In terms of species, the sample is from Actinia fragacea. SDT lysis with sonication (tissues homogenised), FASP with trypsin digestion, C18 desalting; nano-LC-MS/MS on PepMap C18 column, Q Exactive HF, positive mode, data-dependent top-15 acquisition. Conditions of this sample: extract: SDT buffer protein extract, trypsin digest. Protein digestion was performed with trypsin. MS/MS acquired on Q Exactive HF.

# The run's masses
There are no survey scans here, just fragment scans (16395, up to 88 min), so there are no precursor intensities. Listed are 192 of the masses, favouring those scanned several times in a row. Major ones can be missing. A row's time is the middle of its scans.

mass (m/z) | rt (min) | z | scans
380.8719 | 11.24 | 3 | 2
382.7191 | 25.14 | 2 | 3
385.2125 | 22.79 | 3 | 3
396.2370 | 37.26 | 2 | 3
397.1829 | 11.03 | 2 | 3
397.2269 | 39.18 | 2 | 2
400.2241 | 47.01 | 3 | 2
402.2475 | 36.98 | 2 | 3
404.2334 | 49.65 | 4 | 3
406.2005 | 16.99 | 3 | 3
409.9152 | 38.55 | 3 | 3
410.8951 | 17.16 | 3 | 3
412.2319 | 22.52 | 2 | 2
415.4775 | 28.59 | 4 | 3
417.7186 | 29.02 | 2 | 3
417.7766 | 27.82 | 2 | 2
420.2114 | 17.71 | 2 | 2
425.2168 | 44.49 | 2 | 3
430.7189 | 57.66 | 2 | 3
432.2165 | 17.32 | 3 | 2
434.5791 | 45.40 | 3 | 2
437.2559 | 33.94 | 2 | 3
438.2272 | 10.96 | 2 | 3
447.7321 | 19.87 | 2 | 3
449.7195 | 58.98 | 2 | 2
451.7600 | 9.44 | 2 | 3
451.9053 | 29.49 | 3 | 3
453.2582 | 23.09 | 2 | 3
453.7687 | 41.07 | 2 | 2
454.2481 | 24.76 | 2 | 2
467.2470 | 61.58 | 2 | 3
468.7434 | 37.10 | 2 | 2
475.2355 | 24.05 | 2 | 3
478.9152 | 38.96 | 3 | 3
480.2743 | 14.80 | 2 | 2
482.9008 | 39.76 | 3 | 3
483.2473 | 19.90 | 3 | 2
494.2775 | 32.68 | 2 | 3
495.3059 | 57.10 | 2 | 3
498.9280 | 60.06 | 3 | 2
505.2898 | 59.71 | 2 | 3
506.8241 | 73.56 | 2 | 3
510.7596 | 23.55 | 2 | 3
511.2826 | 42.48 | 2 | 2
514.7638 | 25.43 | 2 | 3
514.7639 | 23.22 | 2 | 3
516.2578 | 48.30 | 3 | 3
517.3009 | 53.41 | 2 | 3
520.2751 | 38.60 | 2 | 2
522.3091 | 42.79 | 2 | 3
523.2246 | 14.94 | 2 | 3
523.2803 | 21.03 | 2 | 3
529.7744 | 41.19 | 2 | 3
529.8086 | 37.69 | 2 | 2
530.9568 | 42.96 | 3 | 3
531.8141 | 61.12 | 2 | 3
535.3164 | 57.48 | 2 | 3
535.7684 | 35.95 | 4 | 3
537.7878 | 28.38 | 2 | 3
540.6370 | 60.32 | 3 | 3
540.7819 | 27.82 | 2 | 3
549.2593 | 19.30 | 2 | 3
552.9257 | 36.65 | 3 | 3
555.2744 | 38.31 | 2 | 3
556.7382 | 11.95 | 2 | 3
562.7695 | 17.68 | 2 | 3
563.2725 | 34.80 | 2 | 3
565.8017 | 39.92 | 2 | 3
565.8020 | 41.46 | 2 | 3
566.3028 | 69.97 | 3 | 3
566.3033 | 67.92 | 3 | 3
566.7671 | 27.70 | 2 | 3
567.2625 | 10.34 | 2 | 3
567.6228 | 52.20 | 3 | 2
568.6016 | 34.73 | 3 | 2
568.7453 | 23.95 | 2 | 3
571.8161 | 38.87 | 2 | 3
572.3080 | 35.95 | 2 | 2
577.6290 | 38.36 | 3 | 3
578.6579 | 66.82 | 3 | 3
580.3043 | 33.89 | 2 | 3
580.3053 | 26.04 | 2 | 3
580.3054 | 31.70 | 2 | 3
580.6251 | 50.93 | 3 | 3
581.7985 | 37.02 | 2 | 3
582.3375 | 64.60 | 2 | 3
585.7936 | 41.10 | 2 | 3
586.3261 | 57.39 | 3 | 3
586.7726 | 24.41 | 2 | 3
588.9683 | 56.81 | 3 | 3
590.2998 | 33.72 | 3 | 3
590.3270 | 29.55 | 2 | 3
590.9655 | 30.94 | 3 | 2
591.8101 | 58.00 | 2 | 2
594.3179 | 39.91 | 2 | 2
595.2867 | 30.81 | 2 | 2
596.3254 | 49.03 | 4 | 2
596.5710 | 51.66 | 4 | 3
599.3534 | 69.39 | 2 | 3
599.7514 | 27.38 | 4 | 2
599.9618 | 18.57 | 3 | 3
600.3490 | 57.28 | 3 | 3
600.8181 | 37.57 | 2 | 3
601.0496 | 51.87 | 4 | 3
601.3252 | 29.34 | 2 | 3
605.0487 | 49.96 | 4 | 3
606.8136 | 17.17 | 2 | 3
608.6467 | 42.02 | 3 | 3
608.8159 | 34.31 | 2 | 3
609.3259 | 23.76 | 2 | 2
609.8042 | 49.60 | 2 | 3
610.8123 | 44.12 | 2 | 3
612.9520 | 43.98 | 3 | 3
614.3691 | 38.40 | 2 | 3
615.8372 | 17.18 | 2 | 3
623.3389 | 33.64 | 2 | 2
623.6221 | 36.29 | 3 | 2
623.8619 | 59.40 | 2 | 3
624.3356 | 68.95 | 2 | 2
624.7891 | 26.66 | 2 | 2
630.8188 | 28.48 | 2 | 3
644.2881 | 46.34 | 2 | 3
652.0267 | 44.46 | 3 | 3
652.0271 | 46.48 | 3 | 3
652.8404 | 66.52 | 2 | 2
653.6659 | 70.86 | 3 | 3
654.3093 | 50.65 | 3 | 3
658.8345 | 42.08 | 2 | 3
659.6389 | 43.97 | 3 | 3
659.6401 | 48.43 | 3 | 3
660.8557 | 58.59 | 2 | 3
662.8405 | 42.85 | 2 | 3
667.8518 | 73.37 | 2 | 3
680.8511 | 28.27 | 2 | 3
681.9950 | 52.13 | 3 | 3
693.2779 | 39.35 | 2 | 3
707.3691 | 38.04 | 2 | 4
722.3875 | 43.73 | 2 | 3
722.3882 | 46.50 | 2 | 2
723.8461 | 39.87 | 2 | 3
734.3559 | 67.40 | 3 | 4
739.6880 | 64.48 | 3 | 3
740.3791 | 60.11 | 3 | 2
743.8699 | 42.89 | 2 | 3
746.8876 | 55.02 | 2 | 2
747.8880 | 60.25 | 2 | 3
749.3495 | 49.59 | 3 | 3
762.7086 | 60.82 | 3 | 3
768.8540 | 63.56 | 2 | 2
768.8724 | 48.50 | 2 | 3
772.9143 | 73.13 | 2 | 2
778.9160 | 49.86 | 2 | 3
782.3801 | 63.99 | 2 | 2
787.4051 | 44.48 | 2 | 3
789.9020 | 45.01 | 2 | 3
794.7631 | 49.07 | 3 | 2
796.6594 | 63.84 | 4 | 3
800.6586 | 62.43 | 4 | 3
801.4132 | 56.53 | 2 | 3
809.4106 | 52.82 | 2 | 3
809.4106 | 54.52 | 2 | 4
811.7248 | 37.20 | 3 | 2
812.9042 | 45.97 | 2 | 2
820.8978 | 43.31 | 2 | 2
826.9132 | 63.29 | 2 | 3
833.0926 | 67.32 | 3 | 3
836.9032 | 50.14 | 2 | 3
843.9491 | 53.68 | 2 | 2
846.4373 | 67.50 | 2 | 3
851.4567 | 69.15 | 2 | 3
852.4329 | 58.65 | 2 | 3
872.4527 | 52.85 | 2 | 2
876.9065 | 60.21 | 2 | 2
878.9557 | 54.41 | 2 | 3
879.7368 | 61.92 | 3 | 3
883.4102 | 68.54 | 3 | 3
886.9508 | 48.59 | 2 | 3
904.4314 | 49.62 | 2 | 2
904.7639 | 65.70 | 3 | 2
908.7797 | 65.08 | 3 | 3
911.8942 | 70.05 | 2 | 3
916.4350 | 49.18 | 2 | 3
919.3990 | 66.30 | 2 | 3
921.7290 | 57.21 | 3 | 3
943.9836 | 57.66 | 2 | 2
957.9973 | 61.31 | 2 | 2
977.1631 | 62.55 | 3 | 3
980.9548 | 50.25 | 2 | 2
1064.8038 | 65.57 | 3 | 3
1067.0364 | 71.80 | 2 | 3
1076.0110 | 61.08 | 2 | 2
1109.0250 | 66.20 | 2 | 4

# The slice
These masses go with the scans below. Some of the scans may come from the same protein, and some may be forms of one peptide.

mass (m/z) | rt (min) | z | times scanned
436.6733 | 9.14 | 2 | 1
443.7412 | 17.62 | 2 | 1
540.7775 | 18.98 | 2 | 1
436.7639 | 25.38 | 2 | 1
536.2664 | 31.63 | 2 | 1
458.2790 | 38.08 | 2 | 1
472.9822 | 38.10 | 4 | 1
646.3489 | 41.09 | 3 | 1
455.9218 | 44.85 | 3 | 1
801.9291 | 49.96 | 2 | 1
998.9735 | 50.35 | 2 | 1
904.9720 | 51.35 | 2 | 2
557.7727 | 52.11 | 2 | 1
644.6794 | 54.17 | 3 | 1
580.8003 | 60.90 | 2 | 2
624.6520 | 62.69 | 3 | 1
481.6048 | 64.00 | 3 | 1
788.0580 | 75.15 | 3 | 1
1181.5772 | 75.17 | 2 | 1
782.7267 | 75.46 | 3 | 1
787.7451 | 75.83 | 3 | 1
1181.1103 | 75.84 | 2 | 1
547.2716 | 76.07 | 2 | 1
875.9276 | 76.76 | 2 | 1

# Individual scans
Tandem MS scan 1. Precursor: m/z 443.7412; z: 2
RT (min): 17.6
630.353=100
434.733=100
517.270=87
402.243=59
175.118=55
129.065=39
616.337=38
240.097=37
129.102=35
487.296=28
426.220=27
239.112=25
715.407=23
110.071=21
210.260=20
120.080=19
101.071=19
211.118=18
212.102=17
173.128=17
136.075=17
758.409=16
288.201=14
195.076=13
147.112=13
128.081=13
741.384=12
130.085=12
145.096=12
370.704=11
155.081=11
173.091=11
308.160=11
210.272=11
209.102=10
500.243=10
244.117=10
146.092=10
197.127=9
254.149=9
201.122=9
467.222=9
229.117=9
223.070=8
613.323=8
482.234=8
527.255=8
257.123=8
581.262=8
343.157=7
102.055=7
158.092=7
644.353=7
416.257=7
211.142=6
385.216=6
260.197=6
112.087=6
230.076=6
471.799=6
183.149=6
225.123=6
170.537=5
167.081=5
Peak annotations: a(1) (101.071); imm. R-NH3 (112.087); y(1)-NH3 (158.092); y(1) (175.118); int LD-CO (201.122); int LD (229.117); int DN (230.076); b(2)-H2O (239.112); b(2)-NH3 (240.097); b(2) (257.123); y(2) (288.201); int LDN (343.157); y(6)-H2O(2+) (370.704); y(3)-NH3 (385.216); y(3) (402.243); precursor-H2O(2+) (434.733); b(4)-H2O (467.222); y(4)-NH3 (500.243); y(4) (517.270); b(5)-H2O (581.262); y(5)-NH3 (613.323); y(5) (630.353); y(6)-NH3 (741.384); y(6) (758.409)
Candidates:
1. QQLDNLR (very strong)
Source protein: Alpha-actinin-1-like (LOC116297027, A0A6P8HXB0, Actinia tenebrosa)

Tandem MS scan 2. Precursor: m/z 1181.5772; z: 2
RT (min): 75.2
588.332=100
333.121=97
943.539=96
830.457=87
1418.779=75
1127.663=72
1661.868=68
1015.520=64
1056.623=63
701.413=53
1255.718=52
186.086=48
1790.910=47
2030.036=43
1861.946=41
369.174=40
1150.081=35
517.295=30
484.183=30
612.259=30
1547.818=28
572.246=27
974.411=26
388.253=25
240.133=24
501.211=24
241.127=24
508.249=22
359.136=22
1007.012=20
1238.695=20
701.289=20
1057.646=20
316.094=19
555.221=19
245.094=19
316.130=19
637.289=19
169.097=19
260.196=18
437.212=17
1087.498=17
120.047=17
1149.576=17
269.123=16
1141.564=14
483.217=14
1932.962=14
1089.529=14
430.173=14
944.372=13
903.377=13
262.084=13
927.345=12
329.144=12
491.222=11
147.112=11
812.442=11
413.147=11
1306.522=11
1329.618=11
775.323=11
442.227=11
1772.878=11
Peak annotations: y(1) (147.112); int PA (169.097); b(2) (186.086); int PAA (240.133); int M[Oxidation]P (245.094); y(2) (260.196); int NM[Oxidation] (262.084); b(3)-CH4SO (269.123); b(3)-NH3 (316.094); int M[Oxidation]PA (316.130); int AEQ (329.144); b(3) (333.121); int NM[Oxidation]P (359.136); int PAAE (369.174); y(3) (388.253); b(4)-NH3 (413.147); b(4) (430.173); b(5)-CH4SO (437.212); int IAEQ (442.227); int PAAEN (483.217); b(5)-NH3 (484.183); b(5) (501.211); b(6)-CH4SO (508.249); y(4) (517.295); b(6)-NH3 (555.221); b(6) (572.246); y(5) (588.332); int PAAENE (612.259); b(7)-CH4SO (637.289); b(7) (701.289); y(6) (701.413); y(7)-H2O (812.442); y(7) (830.457); b(9)-NH3 (927.345); y(8) (943.539); b(9) (944.372); y(18)-NH3(2+) (1007.012); y(18)(2+) (1015.520); y(9) (1056.623); y(10) (1127.663); precursor-CH4SO(2+) (1149.576); precursor-CH4SO(2+) M+1 (1150.081); y(11)-NH3 (1238.695); y(11) (1255.718); b(12) (1306.522); y(12) (1418.779); y(13) (1547.818); y(14) (1661.868); y(15) (1790.910); y(16) (1861.946); y(18) (2030.036)
Candidates:
1. ANM[Oxidation]PAAENEYQAIIEIAEQIK (strong)
Source protein: Alpha-actinin-1-like (LOC116297027, A0A6P8HXB0, Actinia tenebrosa)

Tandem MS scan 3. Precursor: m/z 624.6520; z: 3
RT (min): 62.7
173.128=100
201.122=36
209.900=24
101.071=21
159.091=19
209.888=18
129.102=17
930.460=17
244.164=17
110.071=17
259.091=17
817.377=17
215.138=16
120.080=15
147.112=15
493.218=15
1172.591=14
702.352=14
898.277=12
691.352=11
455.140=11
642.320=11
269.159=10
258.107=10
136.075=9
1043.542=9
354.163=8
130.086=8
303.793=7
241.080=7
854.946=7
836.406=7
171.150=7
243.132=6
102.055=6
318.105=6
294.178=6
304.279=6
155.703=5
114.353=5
Peak annotations: imm. Q (101.071); imm. E (102.055); imm. H (110.071); imm. F (120.080); y(1)-H2O (129.102); y(1)-NH3 (130.086); y(1) (147.112); a(2) (173.128); b(2) (201.122); int EI-CO (215.138); int EE-H2O (241.080); int EI (243.132); int QE (258.107); int EE (259.091); y(2) (294.178); y(6) (702.352); y(7) (817.377); y(14)(2+) (836.406); y(8) (930.460); y(9) (1043.542); y(10) (1172.591)
Candidates:
1. TVEEIQELLDAHEAFK (very strong)
Source protein: Alpha-actinin-1-like (LOC116297027, A0A6P8HXB0, Actinia tenebrosa)

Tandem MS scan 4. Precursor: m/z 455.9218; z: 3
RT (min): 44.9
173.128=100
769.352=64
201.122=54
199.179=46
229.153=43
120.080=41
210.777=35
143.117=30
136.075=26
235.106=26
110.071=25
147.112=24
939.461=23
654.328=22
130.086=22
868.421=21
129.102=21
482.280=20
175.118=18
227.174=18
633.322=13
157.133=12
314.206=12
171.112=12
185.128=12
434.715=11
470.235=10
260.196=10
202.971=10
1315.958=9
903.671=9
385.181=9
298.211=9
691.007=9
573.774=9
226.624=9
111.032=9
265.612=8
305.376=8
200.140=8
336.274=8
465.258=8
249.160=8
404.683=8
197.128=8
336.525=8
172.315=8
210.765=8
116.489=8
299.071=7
Peak annotations: imm. H (110.071); int AV-CO (143.117); int LA-CO (157.133); int AV (171.112); a(2) (173.128); y(1) (175.118); int LA (185.128); int LL-CO (199.179); b(2) (201.122); int LL (227.174); int LLA (298.211); b(3) (314.206); y(7)(2+) (385.181); y(8)(2+) (434.715); y(4)-NH3 (465.258); y(9)(2+) (470.235); y(4) (482.280); y(6) (654.328); y(7) (769.352); y(8) (868.421); y(9) (939.461)
Candidates:
1. SLLLAVDGDGHLR (very strong)
Source protein: Uncharacterized protein LOC116296969 (LOC116296969, A0A6P8HX61, Actinia tenebrosa)

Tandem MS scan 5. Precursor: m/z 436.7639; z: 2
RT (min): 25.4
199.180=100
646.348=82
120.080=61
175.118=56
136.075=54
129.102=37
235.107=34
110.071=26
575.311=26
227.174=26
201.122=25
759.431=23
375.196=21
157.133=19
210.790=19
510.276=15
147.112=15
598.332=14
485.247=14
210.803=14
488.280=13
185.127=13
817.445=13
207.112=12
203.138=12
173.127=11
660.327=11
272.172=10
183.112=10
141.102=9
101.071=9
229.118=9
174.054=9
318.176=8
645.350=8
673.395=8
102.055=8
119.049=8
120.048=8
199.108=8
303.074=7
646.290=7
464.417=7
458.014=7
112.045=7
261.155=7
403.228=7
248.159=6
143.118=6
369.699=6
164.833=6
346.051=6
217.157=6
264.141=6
Peak annotations: y(1)-H2O (129.102); y(1) (147.112); a(2) (199.180); b(2) (227.174); y(2) (261.155); y(3) (318.176); y(4) (375.196); y(5) (488.280); y(6) (575.311); y(7) (646.348); y(8) (759.431)
Candidates:
1. LLASLGGNK (very strong)
Source protein: Large ribosomal subunit protein P2 (LOC116290375, A0A6P8HDX6, Actinia tenebrosa)

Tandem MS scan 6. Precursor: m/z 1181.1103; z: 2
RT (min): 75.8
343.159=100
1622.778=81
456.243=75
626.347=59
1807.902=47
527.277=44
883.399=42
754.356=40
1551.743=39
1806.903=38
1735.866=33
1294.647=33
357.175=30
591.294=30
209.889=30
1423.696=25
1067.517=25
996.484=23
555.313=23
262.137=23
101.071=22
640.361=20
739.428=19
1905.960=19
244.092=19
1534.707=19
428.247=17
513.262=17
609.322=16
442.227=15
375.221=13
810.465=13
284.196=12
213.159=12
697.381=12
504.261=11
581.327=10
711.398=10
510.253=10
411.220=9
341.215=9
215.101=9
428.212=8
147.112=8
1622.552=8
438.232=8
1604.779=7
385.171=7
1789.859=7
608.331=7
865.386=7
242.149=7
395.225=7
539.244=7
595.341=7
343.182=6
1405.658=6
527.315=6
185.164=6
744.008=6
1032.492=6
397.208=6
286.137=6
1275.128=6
Peak annotations: imm. Q (101.071); y(1) (147.112); int IV-CO (185.164); int IV (213.159); b(2) (215.101); int QI (242.149); int DQ (244.092); y(2) (262.137); int IVA (284.196); int QIV (341.215); b(3) (343.159); int DQI (357.175); y(3) (375.221); int ELNA (428.212); a(4) (428.247); b(4)-H2O (438.232); int IAQE (442.227); b(4) (456.243); y(4) (504.261); a(5) (527.315); b(5) (555.313); y(5) (591.294); b(6)-H2O (608.331); b(6)-NH3 (609.322); b(6) (626.347); b(7) (739.428); y(6) (754.356); b(8) (810.465); y(7)-H2O (865.386); y(7) (883.399); y(8) (996.484); y(9) (1067.517); y(11) (1294.647); y(12)-H2O (1405.658); y(12) (1423.696); y(13)-NH3 (1534.707); y(13) (1551.743); y(14)-H2O (1604.779); y(14) (1622.778); y(15) (1735.866); y(16)-NH3 (1789.859); y(16) (1806.903); y(16) M+1 (1807.902); y(17) (1905.960)
Candidates:
1. VDQIVAIAQELNALEYSEIDK (very strong)
Source protein: Alpha-actinin-1-like (LOC116297027, A0A6P8HXB0, Actinia tenebrosa)

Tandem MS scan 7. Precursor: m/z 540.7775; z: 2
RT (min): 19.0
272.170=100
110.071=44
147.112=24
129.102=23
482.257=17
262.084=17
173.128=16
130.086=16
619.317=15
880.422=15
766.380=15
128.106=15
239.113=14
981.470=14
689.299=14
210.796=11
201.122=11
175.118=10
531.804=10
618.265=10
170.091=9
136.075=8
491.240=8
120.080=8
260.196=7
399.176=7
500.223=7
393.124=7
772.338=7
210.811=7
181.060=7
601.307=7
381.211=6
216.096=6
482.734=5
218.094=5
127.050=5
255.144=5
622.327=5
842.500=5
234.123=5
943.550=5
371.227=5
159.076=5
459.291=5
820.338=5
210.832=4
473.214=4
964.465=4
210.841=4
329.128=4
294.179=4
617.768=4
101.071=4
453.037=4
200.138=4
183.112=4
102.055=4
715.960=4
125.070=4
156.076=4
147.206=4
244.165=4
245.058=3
Peak annotations: imm. H (110.071); imm. F (120.080); y(1)-H2O (129.102); y(1)-NH3 (130.086); y(1) (147.112); a(2) (173.128); b(2)-H2O (183.112); b(2) (201.122); y(2) (294.179); y(3) (381.211); int NFH (399.176); int FHTS (473.214); y(4) (482.257); y(8)-NH3(2+) (482.734); y(8)(2+) (491.240); int TNFH (500.223); y(5)-H2O (601.307); y(5) (619.317); y(6) (766.380); y(7) (880.422); y(8) (981.470)
Candidates:
1. VTNFHTSFK (very strong)
Source protein: Alpha-actinin-1-like (LOC116297027, A0A6P8HXB0, Actinia tenebrosa)
Probable second peptide in the scan: NM[Oxidation]MAAC[Carbamidomethyl]DPR (2+), giving y(1) (175.118); b(2) (262.084); y(2) (272.170); b(3) (393.124); y(5) (618.265); y(6) (689.299); y(7) (820.338)

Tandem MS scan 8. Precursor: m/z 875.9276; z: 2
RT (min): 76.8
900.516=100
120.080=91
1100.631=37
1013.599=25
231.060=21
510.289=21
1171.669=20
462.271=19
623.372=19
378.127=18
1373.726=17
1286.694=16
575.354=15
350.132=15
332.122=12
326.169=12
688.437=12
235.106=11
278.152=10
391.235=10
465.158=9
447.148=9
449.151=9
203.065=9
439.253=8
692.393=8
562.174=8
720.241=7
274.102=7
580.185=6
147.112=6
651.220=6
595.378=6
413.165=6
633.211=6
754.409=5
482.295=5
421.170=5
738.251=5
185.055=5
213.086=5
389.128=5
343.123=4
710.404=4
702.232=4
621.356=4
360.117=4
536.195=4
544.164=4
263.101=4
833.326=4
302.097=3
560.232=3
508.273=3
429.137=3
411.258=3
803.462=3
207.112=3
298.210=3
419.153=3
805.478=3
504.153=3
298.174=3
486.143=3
Peak annotations: imm. F (120.080); y(1) (147.112); a(2) (203.065); int FS-CO (207.112); int PD (213.086); b(2) (231.060); int FS (235.106); int DF (263.101); int SDA (274.102); y(2) (278.152); int SLP (298.174); int ILA (298.210); int LPD (326.169); a(3) (350.132); b(3)-H2O (360.117); b(3) (378.127); y(3) (391.235); int FSDA (421.170); int LPDI (439.253); b(4)-H2O (447.148); y(4) (462.271); b(4) (465.158); int PDILA (510.289); b(5)-H2O (562.174); y(5) (575.354); b(5) (580.185); int PDILAL (623.372); b(6)-H2O (633.211); b(6) (651.220); y(6) (688.437); b(7)-H2O (720.241); b(7) (738.251); y(7) (803.462); b(8)-H2O (833.326); y(8) (900.516); y(9) (1013.599); y(10) (1100.631); y(11) (1171.669); y(12) (1286.694); y(13) (1373.726)
Candidates:
1. DDFSDASLPDILALMK (strong)
Source protein: Alpha-actinin-1-like (LOC116297027, A0A6P8HXB0, Actinia tenebrosa)

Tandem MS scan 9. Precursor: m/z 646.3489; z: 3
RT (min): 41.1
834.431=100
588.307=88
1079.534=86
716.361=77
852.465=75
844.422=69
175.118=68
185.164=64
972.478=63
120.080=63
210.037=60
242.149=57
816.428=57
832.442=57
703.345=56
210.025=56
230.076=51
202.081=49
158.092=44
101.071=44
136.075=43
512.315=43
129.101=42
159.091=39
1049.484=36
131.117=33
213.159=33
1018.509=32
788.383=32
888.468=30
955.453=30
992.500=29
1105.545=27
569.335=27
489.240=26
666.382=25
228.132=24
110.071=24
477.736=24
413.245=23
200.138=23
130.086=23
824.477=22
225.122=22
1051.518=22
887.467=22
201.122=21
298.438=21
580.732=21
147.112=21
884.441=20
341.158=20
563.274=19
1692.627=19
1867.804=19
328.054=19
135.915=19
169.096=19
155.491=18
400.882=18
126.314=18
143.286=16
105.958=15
Peak annotations: imm. Q (101.071); y(1)-NH3 (158.092); imm. W (159.091); y(1) (175.118); b(2) (200.138); int GPW (341.158); b(4) (413.245); y(8)-H2O(2+) (477.736); b(5) (512.315); b(6) (569.335); y(5) (588.307); b(7) (666.382); y(6) (716.361); y(7) (844.422); b(8) (852.465); y(8)-NH3 (955.453); y(8) (972.478)
Candidates:
1. KANVVGPWIQQQGENLR (very strong)
Source protein: Alpha-actinin-1-like (LOC116297027, A0A6P8HXB0, Actinia tenebrosa)

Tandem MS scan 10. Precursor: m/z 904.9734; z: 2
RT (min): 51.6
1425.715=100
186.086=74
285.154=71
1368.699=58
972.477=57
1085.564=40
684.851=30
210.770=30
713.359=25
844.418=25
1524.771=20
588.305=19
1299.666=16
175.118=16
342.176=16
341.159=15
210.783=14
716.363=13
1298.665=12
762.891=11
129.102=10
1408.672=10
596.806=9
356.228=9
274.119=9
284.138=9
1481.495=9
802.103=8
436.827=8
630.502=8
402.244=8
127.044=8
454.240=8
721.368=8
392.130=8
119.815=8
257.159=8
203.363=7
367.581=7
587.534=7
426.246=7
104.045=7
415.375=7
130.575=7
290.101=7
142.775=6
Against scan 9, this peptide measures about 128.09 Da lighter. The peaks in common include that scan's y(1), y(5), y(6), y(7) and y(8). Shifted by that mass: scan 9's b(4) to 285.154 (b(3) here).
Peak annotations: y(1) (175.118); b(2) (186.086); a(3) (257.159); int PW (284.138); b(3) (285.154); int GPW (341.159); y(3) (402.244); int GPWI (454.240); y(5) (588.305); y(11)(2+) (684.851); y(12)(2+) (713.359); y(6) (716.363); y(13)(2+) (762.891); y(7) (844.418); y(8) (972.477); y(9) (1085.564); y(11) (1368.699); y(12)-NH3 (1408.672); y(12) (1425.715); y(13) (1524.771)
Candidates:
1. ANVVGPWIQQQGENLR (very strong)
Source protein: Alpha-actinin-1-like (LOC116297027, A0A6P8HXB0, Actinia tenebrosa)

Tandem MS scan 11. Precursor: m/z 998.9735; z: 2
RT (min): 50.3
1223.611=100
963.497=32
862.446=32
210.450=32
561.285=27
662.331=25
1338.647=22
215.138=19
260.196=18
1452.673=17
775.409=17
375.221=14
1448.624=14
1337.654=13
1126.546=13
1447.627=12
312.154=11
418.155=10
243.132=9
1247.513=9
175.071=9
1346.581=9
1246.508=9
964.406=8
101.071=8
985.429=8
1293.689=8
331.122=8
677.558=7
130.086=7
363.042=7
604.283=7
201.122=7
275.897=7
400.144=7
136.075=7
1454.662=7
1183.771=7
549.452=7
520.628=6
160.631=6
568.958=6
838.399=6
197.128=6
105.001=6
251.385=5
Peak annotations: imm. Q (101.071); y(1)-NH3 (130.086); imm. Y (136.075); int SS (175.071); int LS (201.122); a(2) (215.138); b(2) (243.132); y(2) (260.196); b(3)-H2O (312.154); int SQD (331.122); y(3) (375.221); int SSQD (418.155); y(5) (561.285); y(6) (662.331); y(7) (775.409); y(8) (862.446); y(9) (963.497); y(10) (1126.546); y(11) (1223.611); y(12) (1337.654); y(13) (1452.673)
Candidates:
1. Q[Deamidated]LSSQDNPYTSLTGEDIK (strong)
Source protein: Alpha-actinin-1-like (LOC116297027, A0A6P8HXB0, Actinia tenebrosa)

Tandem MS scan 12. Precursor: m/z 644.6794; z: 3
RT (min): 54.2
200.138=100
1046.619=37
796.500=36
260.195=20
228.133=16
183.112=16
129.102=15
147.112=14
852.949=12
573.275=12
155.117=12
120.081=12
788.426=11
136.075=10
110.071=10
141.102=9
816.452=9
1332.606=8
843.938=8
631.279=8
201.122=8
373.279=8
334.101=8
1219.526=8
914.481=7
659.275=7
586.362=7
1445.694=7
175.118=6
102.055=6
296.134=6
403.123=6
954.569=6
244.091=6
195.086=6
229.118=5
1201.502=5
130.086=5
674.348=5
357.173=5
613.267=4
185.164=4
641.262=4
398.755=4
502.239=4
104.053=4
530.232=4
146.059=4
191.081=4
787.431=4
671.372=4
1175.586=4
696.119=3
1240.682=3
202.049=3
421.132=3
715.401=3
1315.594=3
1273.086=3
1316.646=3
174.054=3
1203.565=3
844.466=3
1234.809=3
Peak annotations: imm. E (102.055); imm. H (110.071); imm. F (120.081); y(1)-H2O (129.102); y(1)-NH3 (130.086); imm. Y (136.075); y(1) (147.112); int GH (195.086); a(2) (200.138); b(2) (228.133); y(2) (260.195); int TGH (296.134); b(3) (357.173); y(3) (373.279); y(12)(2+) (671.372); int PVNSYL (674.348); y(14)(2+) (788.426); y(15)-H2O(2+) (843.938); y(15)(2+) (852.949); y(9) (1046.619)
Candidates:
1. NIESFTGHPVNSYLIIK (very strong)
Source protein: procollagen-proline 4-dioxygenase (LOC116299395, A0A6P8I5R4, Actinia tenebrosa)

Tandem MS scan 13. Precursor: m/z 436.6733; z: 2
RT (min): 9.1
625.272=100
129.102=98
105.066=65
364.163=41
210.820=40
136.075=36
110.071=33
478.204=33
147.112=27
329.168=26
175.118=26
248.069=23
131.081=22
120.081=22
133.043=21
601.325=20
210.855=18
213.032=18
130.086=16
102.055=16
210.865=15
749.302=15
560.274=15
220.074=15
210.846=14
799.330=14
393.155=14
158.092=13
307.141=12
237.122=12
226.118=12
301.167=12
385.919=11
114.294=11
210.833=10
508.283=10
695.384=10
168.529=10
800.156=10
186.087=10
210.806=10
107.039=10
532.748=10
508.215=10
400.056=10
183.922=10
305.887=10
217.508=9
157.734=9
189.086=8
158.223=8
Peak annotations: imm. F (120.081); y(1)-H2O (129.102); y(1)-NH3 (130.086); imm. C(cam) (133.043); y(1) (147.112); a(2) (220.074); b(2) (248.069); y(3) (364.163); y(6)(2+) (393.155); y(4) (478.204); y(5) (625.272)
Candidates:
1. SC[Carbamidomethyl]FNC[Carbamidomethyl]GK (very strong)
Source protein: Cellular nucleic acid-binding protein-like (LOC116305876, A0A6P8IX35, Actinia tenebrosa)

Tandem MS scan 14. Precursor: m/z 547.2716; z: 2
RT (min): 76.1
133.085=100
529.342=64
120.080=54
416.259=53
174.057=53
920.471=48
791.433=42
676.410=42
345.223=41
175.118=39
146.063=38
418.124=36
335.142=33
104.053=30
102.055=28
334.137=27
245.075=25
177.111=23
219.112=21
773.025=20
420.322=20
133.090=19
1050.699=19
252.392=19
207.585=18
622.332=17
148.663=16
Peak annotations: imm. E (102.055); imm. M (104.053); imm. F (120.080); a(1) (146.063); b(1) (174.057); y(1) (175.118); int ED (245.075); y(3) (345.223); y(4) (416.259); b(3) (418.124); y(5) (529.342); y(6) (676.410); y(7) (791.433); y(8) (920.471)
Candidates:
1. [Acetyl]-MEDFLAAVR (very strong)
Source protein: COP9 signalosome complex subunit 3 (LOC116306256, A0A6P8J207, Actinia tenebrosa)

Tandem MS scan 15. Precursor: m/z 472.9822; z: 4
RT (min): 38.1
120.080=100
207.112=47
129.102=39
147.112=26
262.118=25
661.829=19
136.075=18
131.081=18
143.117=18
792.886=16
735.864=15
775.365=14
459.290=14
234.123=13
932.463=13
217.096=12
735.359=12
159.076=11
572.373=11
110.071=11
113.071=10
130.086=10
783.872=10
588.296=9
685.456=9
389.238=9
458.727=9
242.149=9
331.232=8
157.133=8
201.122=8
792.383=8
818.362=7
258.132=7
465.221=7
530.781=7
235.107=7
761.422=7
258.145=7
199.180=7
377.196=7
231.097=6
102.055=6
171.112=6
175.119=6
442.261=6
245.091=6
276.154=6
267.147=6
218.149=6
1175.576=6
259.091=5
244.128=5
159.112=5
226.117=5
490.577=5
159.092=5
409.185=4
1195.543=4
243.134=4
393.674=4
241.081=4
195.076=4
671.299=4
Peak annotations: imm. E (102.055); imm. F (120.080); y(1)-H2O (129.102); y(1)-NH3 (130.086); a(2) (131.081); y(1) (147.112); b(2) (159.076); y(2)-H2O (258.145); y(2) (276.154); y(3) (389.238); int FNF (409.185); y(12)(3+) (490.577); y(9)(2+) (530.781); y(10)(2+) (588.296); y(11)(2+) (661.829); y(12)(2+) (735.359); y(12)(2+) M+1 (735.864); y(13)-NH3(2+) (783.872); y(13)(2+) (792.383); y(8) (932.463); y(10) (1175.576)
Candidates:
1. ASFNFFDKDENGKLEK (very strong)
Source protein: Alpha-actinin-1-like (LOC116297027, A0A6P8HXB0, Actinia tenebrosa)

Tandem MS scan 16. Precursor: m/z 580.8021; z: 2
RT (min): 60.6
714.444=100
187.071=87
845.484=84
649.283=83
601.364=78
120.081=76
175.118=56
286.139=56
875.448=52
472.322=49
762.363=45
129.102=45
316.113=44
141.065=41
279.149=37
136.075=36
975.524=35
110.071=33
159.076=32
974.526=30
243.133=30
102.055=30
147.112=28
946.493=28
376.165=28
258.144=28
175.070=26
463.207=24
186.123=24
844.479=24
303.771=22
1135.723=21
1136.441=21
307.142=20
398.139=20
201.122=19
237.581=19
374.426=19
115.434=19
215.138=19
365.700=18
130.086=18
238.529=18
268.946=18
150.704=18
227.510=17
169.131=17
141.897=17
Peak annotations: imm. E (102.055); a(2) (159.076); y(1) (175.118); b(2) (187.071); b(3) (316.113); y(4) (472.322); y(5) (601.364); y(6) (714.444); y(7) (845.484); y(8) (974.526); y(8) M+1 (975.524)
Candidates:
1. GEEMLEAILR (very strong)
Source protein: Serine/threonine-protein kinase 25-like isoform X1 (LOC116299589, A0A6P8I6D4, Actinia tenebrosa)
Probable second peptide in the scan: DGLLLWC[Carbamidomethyl]QR (2+), giving b(3) (286.139); y(3) (463.207); y(4) (649.283); y(5) (762.363); y(6) (875.448)

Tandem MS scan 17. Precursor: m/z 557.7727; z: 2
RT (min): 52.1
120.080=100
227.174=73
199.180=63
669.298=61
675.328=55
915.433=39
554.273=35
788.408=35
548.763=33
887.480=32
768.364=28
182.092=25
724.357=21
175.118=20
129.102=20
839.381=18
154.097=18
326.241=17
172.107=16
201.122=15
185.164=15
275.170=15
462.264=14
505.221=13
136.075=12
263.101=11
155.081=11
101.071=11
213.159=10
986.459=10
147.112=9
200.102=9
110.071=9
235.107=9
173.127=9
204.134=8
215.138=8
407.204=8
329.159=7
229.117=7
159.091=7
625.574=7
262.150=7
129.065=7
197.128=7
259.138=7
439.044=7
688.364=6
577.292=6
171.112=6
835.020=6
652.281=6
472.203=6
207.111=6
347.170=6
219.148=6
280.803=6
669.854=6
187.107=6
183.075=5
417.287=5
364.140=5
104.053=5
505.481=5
Peak annotations: a(1) (101.071); imm. M (104.053); imm. F (120.080); a(2) (172.107); y(1) (175.118); b(2)-H2O (182.092); b(2)-NH3 (183.075); b(2) (200.102); int DF-CO (235.107); y(2)-NH3 (259.138); int DF (263.101); b(3)-H2O (329.159); b(3) (347.170); y(3) (407.204); precursor-H2O(2+) (548.763); y(4) (554.273); y(5) (669.298); y(6) (768.364); y(7) (915.433)
Candidates:
1. QAFVDFMTR (very strong)
Source protein: Alpha-actinin-1-like (LOC116297027, A0A6P8HXB0, Actinia tenebrosa)

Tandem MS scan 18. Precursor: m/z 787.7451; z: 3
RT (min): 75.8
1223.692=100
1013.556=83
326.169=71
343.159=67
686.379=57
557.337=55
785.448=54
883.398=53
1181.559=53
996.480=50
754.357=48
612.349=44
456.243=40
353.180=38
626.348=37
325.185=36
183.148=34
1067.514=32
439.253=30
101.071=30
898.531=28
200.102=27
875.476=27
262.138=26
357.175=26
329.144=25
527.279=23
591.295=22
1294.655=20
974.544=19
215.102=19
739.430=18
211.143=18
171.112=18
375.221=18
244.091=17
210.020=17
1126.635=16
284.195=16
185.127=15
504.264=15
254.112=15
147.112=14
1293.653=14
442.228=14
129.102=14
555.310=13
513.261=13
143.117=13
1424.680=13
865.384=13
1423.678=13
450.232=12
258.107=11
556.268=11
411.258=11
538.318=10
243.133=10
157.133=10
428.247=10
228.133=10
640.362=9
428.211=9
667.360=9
The same neutral mass as scan 6, at another charge and at about the same time. Shared peaks include scan 6's y(4), y(5), y(6), y(7), y(8), y(9), y(11) and y(12).
Peak annotations: imm. Q (101.071); y(1)-H2O (129.102); y(1) (147.112); b(2) (215.102); y(2) (262.138); int IVA (284.195); int AQE (329.144); b(3) (343.159); int DQI (357.175); y(3) (375.221); int ELNA (428.211); a(4) (428.247); int IAQE (442.228); b(4) (456.243); y(4) (504.264); b(5) (555.310); y(5) (591.295); b(6) (626.348); b(7) (739.430); y(6) (754.357); y(7)-H2O (865.384); y(7) (883.398); y(8) (996.480); y(9) (1067.514); y(10) (1181.559); y(11) (1294.655); y(12) (1423.678); y(12) M+1 (1424.680)
Candidates:
1. VDQIVAIAQELNALEYSEIDK (very strong)
Source protein: Alpha-actinin-1-like (LOC116297027, A0A6P8HXB0, Actinia tenebrosa)

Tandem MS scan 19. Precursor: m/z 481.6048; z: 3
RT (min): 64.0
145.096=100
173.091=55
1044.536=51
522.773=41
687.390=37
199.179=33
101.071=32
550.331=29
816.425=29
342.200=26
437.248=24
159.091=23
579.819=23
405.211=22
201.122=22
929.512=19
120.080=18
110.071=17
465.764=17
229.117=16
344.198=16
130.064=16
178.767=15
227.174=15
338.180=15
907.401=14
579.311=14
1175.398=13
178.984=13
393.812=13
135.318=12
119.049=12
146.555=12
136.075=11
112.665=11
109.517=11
Peak annotations: imm. H (110.071); imm. Y (136.075); a(2) (145.096); b(2) (173.091); int LI-CO (199.179); int ID-CO (201.122); int LI (227.174); int ID (229.117); y(2) (338.180); int LID (342.200); y(5)(2+) (344.198); y(3) (437.248); y(8)(2+) (522.773); y(4) (550.331); y(9)(2+) (579.311); y(5) (687.390); y(6) (816.425); y(7) (929.512); y(8) (1044.536)
Candidates:
1. TALIDLEHLVYR (very strong)
Source protein: procollagen-proline 4-dioxygenase (LOC116299395, A0A6P8I5R4, Actinia tenebrosa)

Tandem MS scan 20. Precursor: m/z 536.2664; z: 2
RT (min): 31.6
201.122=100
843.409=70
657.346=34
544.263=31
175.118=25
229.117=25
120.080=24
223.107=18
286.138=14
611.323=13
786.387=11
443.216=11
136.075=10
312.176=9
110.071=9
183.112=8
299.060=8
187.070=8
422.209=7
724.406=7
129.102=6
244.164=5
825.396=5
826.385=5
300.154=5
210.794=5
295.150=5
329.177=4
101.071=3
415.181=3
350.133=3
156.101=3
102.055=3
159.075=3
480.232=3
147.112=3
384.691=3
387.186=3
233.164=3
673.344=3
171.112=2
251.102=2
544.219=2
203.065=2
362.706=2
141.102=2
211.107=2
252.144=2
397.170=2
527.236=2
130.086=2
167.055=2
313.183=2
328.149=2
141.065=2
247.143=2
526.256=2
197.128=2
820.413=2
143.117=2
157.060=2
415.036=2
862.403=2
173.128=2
Peak annotations: imm. E (102.055); imm. H (110.071); int LG-CO (143.117); int GE-CO (159.075); int LG (171.112); y(1) (175.118); int GE (187.070); a(2) (201.122); b(2)-H2O (211.107); b(2) (229.117); b(3) (286.138); y(2)-NH3 (295.150); int LGE (300.154); y(2) (312.176); y(5)(2+) (329.177); y(6)-H2O(2+) (384.691); a(4) (387.186); b(4)-H2O (397.170); b(4) (415.181); y(7)(2+) (422.209); y(3) (443.216); y(4)-H2O (526.256); y(4)-NH3 (527.236); y(4) (544.263); y(5) (657.346); y(6) (786.387); y(7)-H2O (825.396); y(7)-NH3 (826.385); y(7) (843.409)
Candidates:
1. DLGELTMHR (very strong)
Source protein: Alpha-actinin-1-like (LOC116297027, A0A6P8HXB0, Actinia tenebrosa)

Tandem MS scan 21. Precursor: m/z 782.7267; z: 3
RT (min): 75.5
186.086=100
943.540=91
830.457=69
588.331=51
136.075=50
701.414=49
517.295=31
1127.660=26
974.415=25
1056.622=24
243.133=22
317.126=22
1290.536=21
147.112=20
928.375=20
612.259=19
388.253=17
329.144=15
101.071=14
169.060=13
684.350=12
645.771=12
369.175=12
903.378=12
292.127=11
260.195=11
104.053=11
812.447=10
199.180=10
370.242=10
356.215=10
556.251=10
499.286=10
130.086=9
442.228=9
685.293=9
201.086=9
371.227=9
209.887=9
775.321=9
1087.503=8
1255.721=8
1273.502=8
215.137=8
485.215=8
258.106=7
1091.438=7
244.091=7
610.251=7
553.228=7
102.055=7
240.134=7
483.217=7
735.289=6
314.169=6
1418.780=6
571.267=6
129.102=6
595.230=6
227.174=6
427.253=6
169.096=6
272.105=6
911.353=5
Against scan 2, the neutral mass is about 15.98 Da lighter. Recurring here: scan 2's y(5), y(6), y(7), y(8), y(9), y(10), y(11) and y(12). Moved by the same mass: scan 2's b(6) to 556.251, b(7) to 685.293, b(9) to 928.375, b(12) to 1290.536.
Peak annotations: imm. Q (101.071); imm. E (102.055); imm. M (104.053); y(1)-H2O (129.102); y(1)-NH3 (130.086); imm. Y (136.075); y(1) (147.112); b(2)-NH3 (169.060); int PA (169.096); b(2) (186.086); int II-CO (199.180); int AE (201.086); int IE-CO (215.137); int II (227.174); int PAA (240.134); int IE (243.133); int EN (244.091); int EQ (258.106); y(2) (260.195); int YQ (292.127); int EIA (314.169); b(3) (317.126); int AEQ (329.144); int IIE (356.215); int PAAE (369.175); y(3)-H2O (370.242); y(3)-NH3 (371.227); y(3) (388.253); int AIIE (427.253); int IAEQ (442.228); int PAAEN (483.217); b(5) (485.215); y(4)-H2O (499.286); y(4) (517.295); b(6) (556.251); y(5) (588.331); int PAAENE (612.259); b(7) (685.293); y(6) (701.414); y(7)-H2O (812.447); y(7) (830.457); b(9)-NH3 (911.353); b(9) (928.375); y(8) (943.540); y(9) (1056.622); b(10) (1091.438); y(10) (1127.660); y(11) (1255.721); b(12)-NH3 (1273.502); b(12) (1290.536); y(12) (1418.780)
Candidates:
1. ANMPAAENEYQAIIEIAEQIK (very strong)
Source protein: Alpha-actinin-1-like (LOC116297027, A0A6P8HXB0, Actinia tenebrosa)

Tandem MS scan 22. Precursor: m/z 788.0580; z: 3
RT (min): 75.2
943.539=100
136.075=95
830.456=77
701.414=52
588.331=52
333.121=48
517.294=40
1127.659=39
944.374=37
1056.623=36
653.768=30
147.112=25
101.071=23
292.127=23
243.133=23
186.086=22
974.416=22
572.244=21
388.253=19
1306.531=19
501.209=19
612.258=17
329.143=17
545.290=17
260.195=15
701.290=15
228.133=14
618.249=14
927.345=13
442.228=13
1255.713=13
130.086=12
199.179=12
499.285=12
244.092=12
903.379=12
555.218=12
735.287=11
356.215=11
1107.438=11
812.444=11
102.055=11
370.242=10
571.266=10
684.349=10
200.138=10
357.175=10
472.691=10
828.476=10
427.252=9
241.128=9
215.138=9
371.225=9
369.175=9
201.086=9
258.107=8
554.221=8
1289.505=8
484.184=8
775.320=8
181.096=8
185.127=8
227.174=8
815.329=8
The same neutral mass as scan 2, at another charge and at about the same time. Recurring here: that scan's y(4), y(5), y(6), y(7), y(8), y(9), y(10) and y(11).
Peak annotations: imm. Q (101.071); imm. E (102.055); y(1)-NH3 (130.086); imm. Y (136.075); y(1) (147.112); int AI (185.127); b(2) (186.086); int II-CO (199.179); int AE (201.086); int IE-CO (215.138); int II (227.174); int IE (243.133); int EN (244.092); int EQ (258.107); y(2) (260.195); int YQ (292.127); int AEQ (329.143); b(3) (333.121); int IIE (356.215); int PAAE (369.175); y(3)-H2O (370.242); y(3)-NH3 (371.225); y(3) (388.253); int AIIE (427.252); int IAEQ (442.228); b(5)-NH3 (484.184); y(4)-H2O (499.285); b(5) (501.209); y(4) (517.294); b(6)-NH3 (555.218); b(6) (572.244); y(5) (588.331); int PAAENE (612.258); b(7) (701.290); y(6) (701.414); y(7)-H2O (812.444); b(8) (815.329); y(7) (830.456); b(9)-NH3 (927.345); y(8) (943.539); b(9) (944.374); y(9) (1056.623); b(10) (1107.438); y(10) (1127.659); y(11) (1255.713); b(12)-NH3 (1289.505); b(12) (1306.531)
Candidates:
1. ANM[Oxidation]PAAENEYQAIIEIAEQIK (very strong)
Source protein: Alpha-actinin-1-like (LOC116297027, A0A6P8HXB0, Actinia tenebrosa)

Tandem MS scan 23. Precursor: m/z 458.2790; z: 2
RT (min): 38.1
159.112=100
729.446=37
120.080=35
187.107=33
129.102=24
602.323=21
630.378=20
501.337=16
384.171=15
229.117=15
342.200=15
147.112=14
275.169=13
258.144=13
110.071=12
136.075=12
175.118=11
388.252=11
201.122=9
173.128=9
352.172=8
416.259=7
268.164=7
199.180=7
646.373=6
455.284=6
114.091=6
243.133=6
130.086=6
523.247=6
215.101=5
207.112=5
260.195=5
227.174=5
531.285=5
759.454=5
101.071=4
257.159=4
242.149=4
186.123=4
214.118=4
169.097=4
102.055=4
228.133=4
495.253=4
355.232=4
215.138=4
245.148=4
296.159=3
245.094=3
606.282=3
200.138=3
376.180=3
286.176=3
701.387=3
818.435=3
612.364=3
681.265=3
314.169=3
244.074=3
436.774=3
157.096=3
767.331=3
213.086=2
Peak annotations: imm. Q (101.071); imm. E (102.055); y(1)-H2O (129.102); y(1)-NH3 (130.086); y(1) (147.112); a(2) (159.112); b(2)-H2O (169.097); b(2) (187.107); int LL-CO (199.180); int VE-CO (201.122); int EL-CO (215.138); int LL (227.174); int VE (229.117); int LQ (242.149); int EL (243.133); y(2)-H2O (257.159); y(2)-NH3 (258.144); b(3)-H2O (268.164); y(2) (275.169); b(3) (286.176); int VEL (342.200); int LLQ (355.232); y(3) (388.252); int VELL (455.284); y(4) (501.337); y(5)-H2O (612.364); y(5) (630.378); y(6) (729.446)
Candidates:
1. SVVELLQK (very strong)
Source protein: Serine/threonine-protein kinase 25-like isoform X1 (LOC116299589, A0A6P8I6D4, Actinia tenebrosa)

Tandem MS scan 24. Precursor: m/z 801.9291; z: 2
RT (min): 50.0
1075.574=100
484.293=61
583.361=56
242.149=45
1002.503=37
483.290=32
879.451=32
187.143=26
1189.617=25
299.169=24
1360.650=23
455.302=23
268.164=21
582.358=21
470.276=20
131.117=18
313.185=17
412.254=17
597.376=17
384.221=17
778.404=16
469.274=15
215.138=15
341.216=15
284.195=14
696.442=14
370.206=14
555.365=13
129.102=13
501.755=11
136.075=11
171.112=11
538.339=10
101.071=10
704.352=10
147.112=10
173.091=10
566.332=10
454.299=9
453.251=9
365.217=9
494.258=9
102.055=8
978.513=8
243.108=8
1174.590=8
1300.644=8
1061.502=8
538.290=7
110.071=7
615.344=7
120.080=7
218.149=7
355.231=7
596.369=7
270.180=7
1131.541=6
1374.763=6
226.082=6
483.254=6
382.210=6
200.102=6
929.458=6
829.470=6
Peak annotations: imm. Q (101.071); imm. E (102.055); imm. F (120.080); y(1)-H2O (129.102); y(1) (147.112); b(2) (173.091); y(2) (218.149); b(3)-H2O (268.164); y(3) (365.217); y(4) (494.258); y(10)(2+) (538.290); y(6)-NH3 (704.352); y(7) (778.404); y(8) (879.451); y(9) (978.513); y(10) (1075.574); y(11) (1189.617); y(12)-NH3 (1300.644)
Candidates:
1. ATIQNPVTGNLEFAK (very strong)
Source protein: procollagen-proline 4-dioxygenase (LOC116299395, A0A6P8I5R4, Actinia tenebrosa)

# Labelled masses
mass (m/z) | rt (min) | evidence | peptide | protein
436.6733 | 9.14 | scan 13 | SC[Carbamidomethyl]FNC[Carbamidomethyl]GK | Cellular nucleic acid-binding protein-like (A0A6P8IX35)
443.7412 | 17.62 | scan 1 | QQLDNLR | Alpha-actinin-1-like (A0A6P8HXB0)
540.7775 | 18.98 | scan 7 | VTNFHTSFK | Alpha-actinin-1-like (A0A6P8HXB0)
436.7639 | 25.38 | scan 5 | LLASLGGNK | Large ribosomal subunit protein P2 (A0A6P8HDX6)
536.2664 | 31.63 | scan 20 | DLGELTMHR | Alpha-actinin-1-like (A0A6P8HXB0)
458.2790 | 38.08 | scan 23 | SVVELLQK | Serine/threonine-protein kinase 25-like isoform X1 (A0A6P8I6D4)
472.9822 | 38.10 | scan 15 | ASFNFFDKDENGKLEK | Alpha-actinin-1-like (A0A6P8HXB0)
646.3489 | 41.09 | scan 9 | KANVVGPWIQQQGENLR | Alpha-actinin-1-like (A0A6P8HXB0)
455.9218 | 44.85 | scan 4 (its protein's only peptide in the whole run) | SLLLAVDGDGHLR | Uncharacterized protein LOC116296969 (A0A6P8HX61) (rests on one peptide)
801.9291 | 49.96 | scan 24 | ATIQNPVTGNLEFAK | procollagen-proline 4-dioxygenase (A0A6P8I5R4)
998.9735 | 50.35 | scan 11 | Q[Deamidated]LSSQDNPYTSLTGEDIK | Alpha-actinin-1-like (A0A6P8HXB0)
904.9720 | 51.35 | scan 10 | ANVVGPWIQQQGENLR | Alpha-actinin-1-like (A0A6P8HXB0)
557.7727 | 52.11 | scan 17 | QAFVDFMTR | Alpha-actinin-1-like (A0A6P8HXB0)
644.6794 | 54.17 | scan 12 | NIESFTGHPVNSYLIIK | procollagen-proline 4-dioxygenase (A0A6P8I5R4)
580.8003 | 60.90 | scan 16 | GEEMLEAILR | Serine/threonine-protein kinase 25-like isoform X1 (A0A6P8I6D4)
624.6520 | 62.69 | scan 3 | TVEEIQELLDAHEAFK | Alpha-actinin-1-like (A0A6P8HXB0)
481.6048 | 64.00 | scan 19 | TALIDLEHLVYR | procollagen-proline 4-dioxygenase (A0A6P8I5R4)
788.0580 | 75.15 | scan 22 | ANM[Oxidation]PAAENEYQAIIEIAEQIK | Alpha-actinin-1-like (A0A6P8HXB0)
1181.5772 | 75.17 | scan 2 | ANM[Oxidation]PAAENEYQAIIEIAEQIK | Alpha-actinin-1-like (A0A6P8HXB0)
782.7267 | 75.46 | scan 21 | ANMPAAENEYQAIIEIAEQIK | Alpha-actinin-1-like (A0A6P8HXB0)
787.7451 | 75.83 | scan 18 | VDQIVAIAQELNALEYSEIDK | Alpha-actinin-1-like (A0A6P8HXB0)
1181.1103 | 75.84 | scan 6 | VDQIVAIAQELNALEYSEIDK | Alpha-actinin-1-like (A0A6P8HXB0)
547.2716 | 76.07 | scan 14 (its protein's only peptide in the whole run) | [Acetyl]-MEDFLAAVR | COP9 signalosome complex subunit 3 (A0A6P8J207) (rests on one peptide)
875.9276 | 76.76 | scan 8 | DDFSDASLPDILALMK | Alpha-actinin-1-like (A0A6P8HXB0)

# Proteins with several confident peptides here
- Scans 1, 2, 3, 6, 7, 8, 9, 10, 11, 15, 17, 18, 20, 21 and 22: 12 peptides of Alpha-actinin-1-like (LOC116297027, A0A6P8HXB0, Actinia tenebrosa). These scans cover residues 161-169, 415-430, 446-466, 480-488, 500-506, 535-589, 626-642, 741-756 and 798-806 of its 880 residues.
- Scans 12, 19 and 24: 3 peptides of procollagen-proline 4-dioxygenase (LOC116299395, A0A6P8I5R4, Actinia tenebrosa). These scans cover residues 26-37, 77-93 and 375-389 of its 545 residues.
- Scans 16 and 23: 2 peptides of Serine/threonine-protein kinase 25-like isoform X1 (LOC116299589, A0A6P8I6D4, Actinia tenebrosa). These scans cover residues 506-513 and 639-648 of its 653 residues.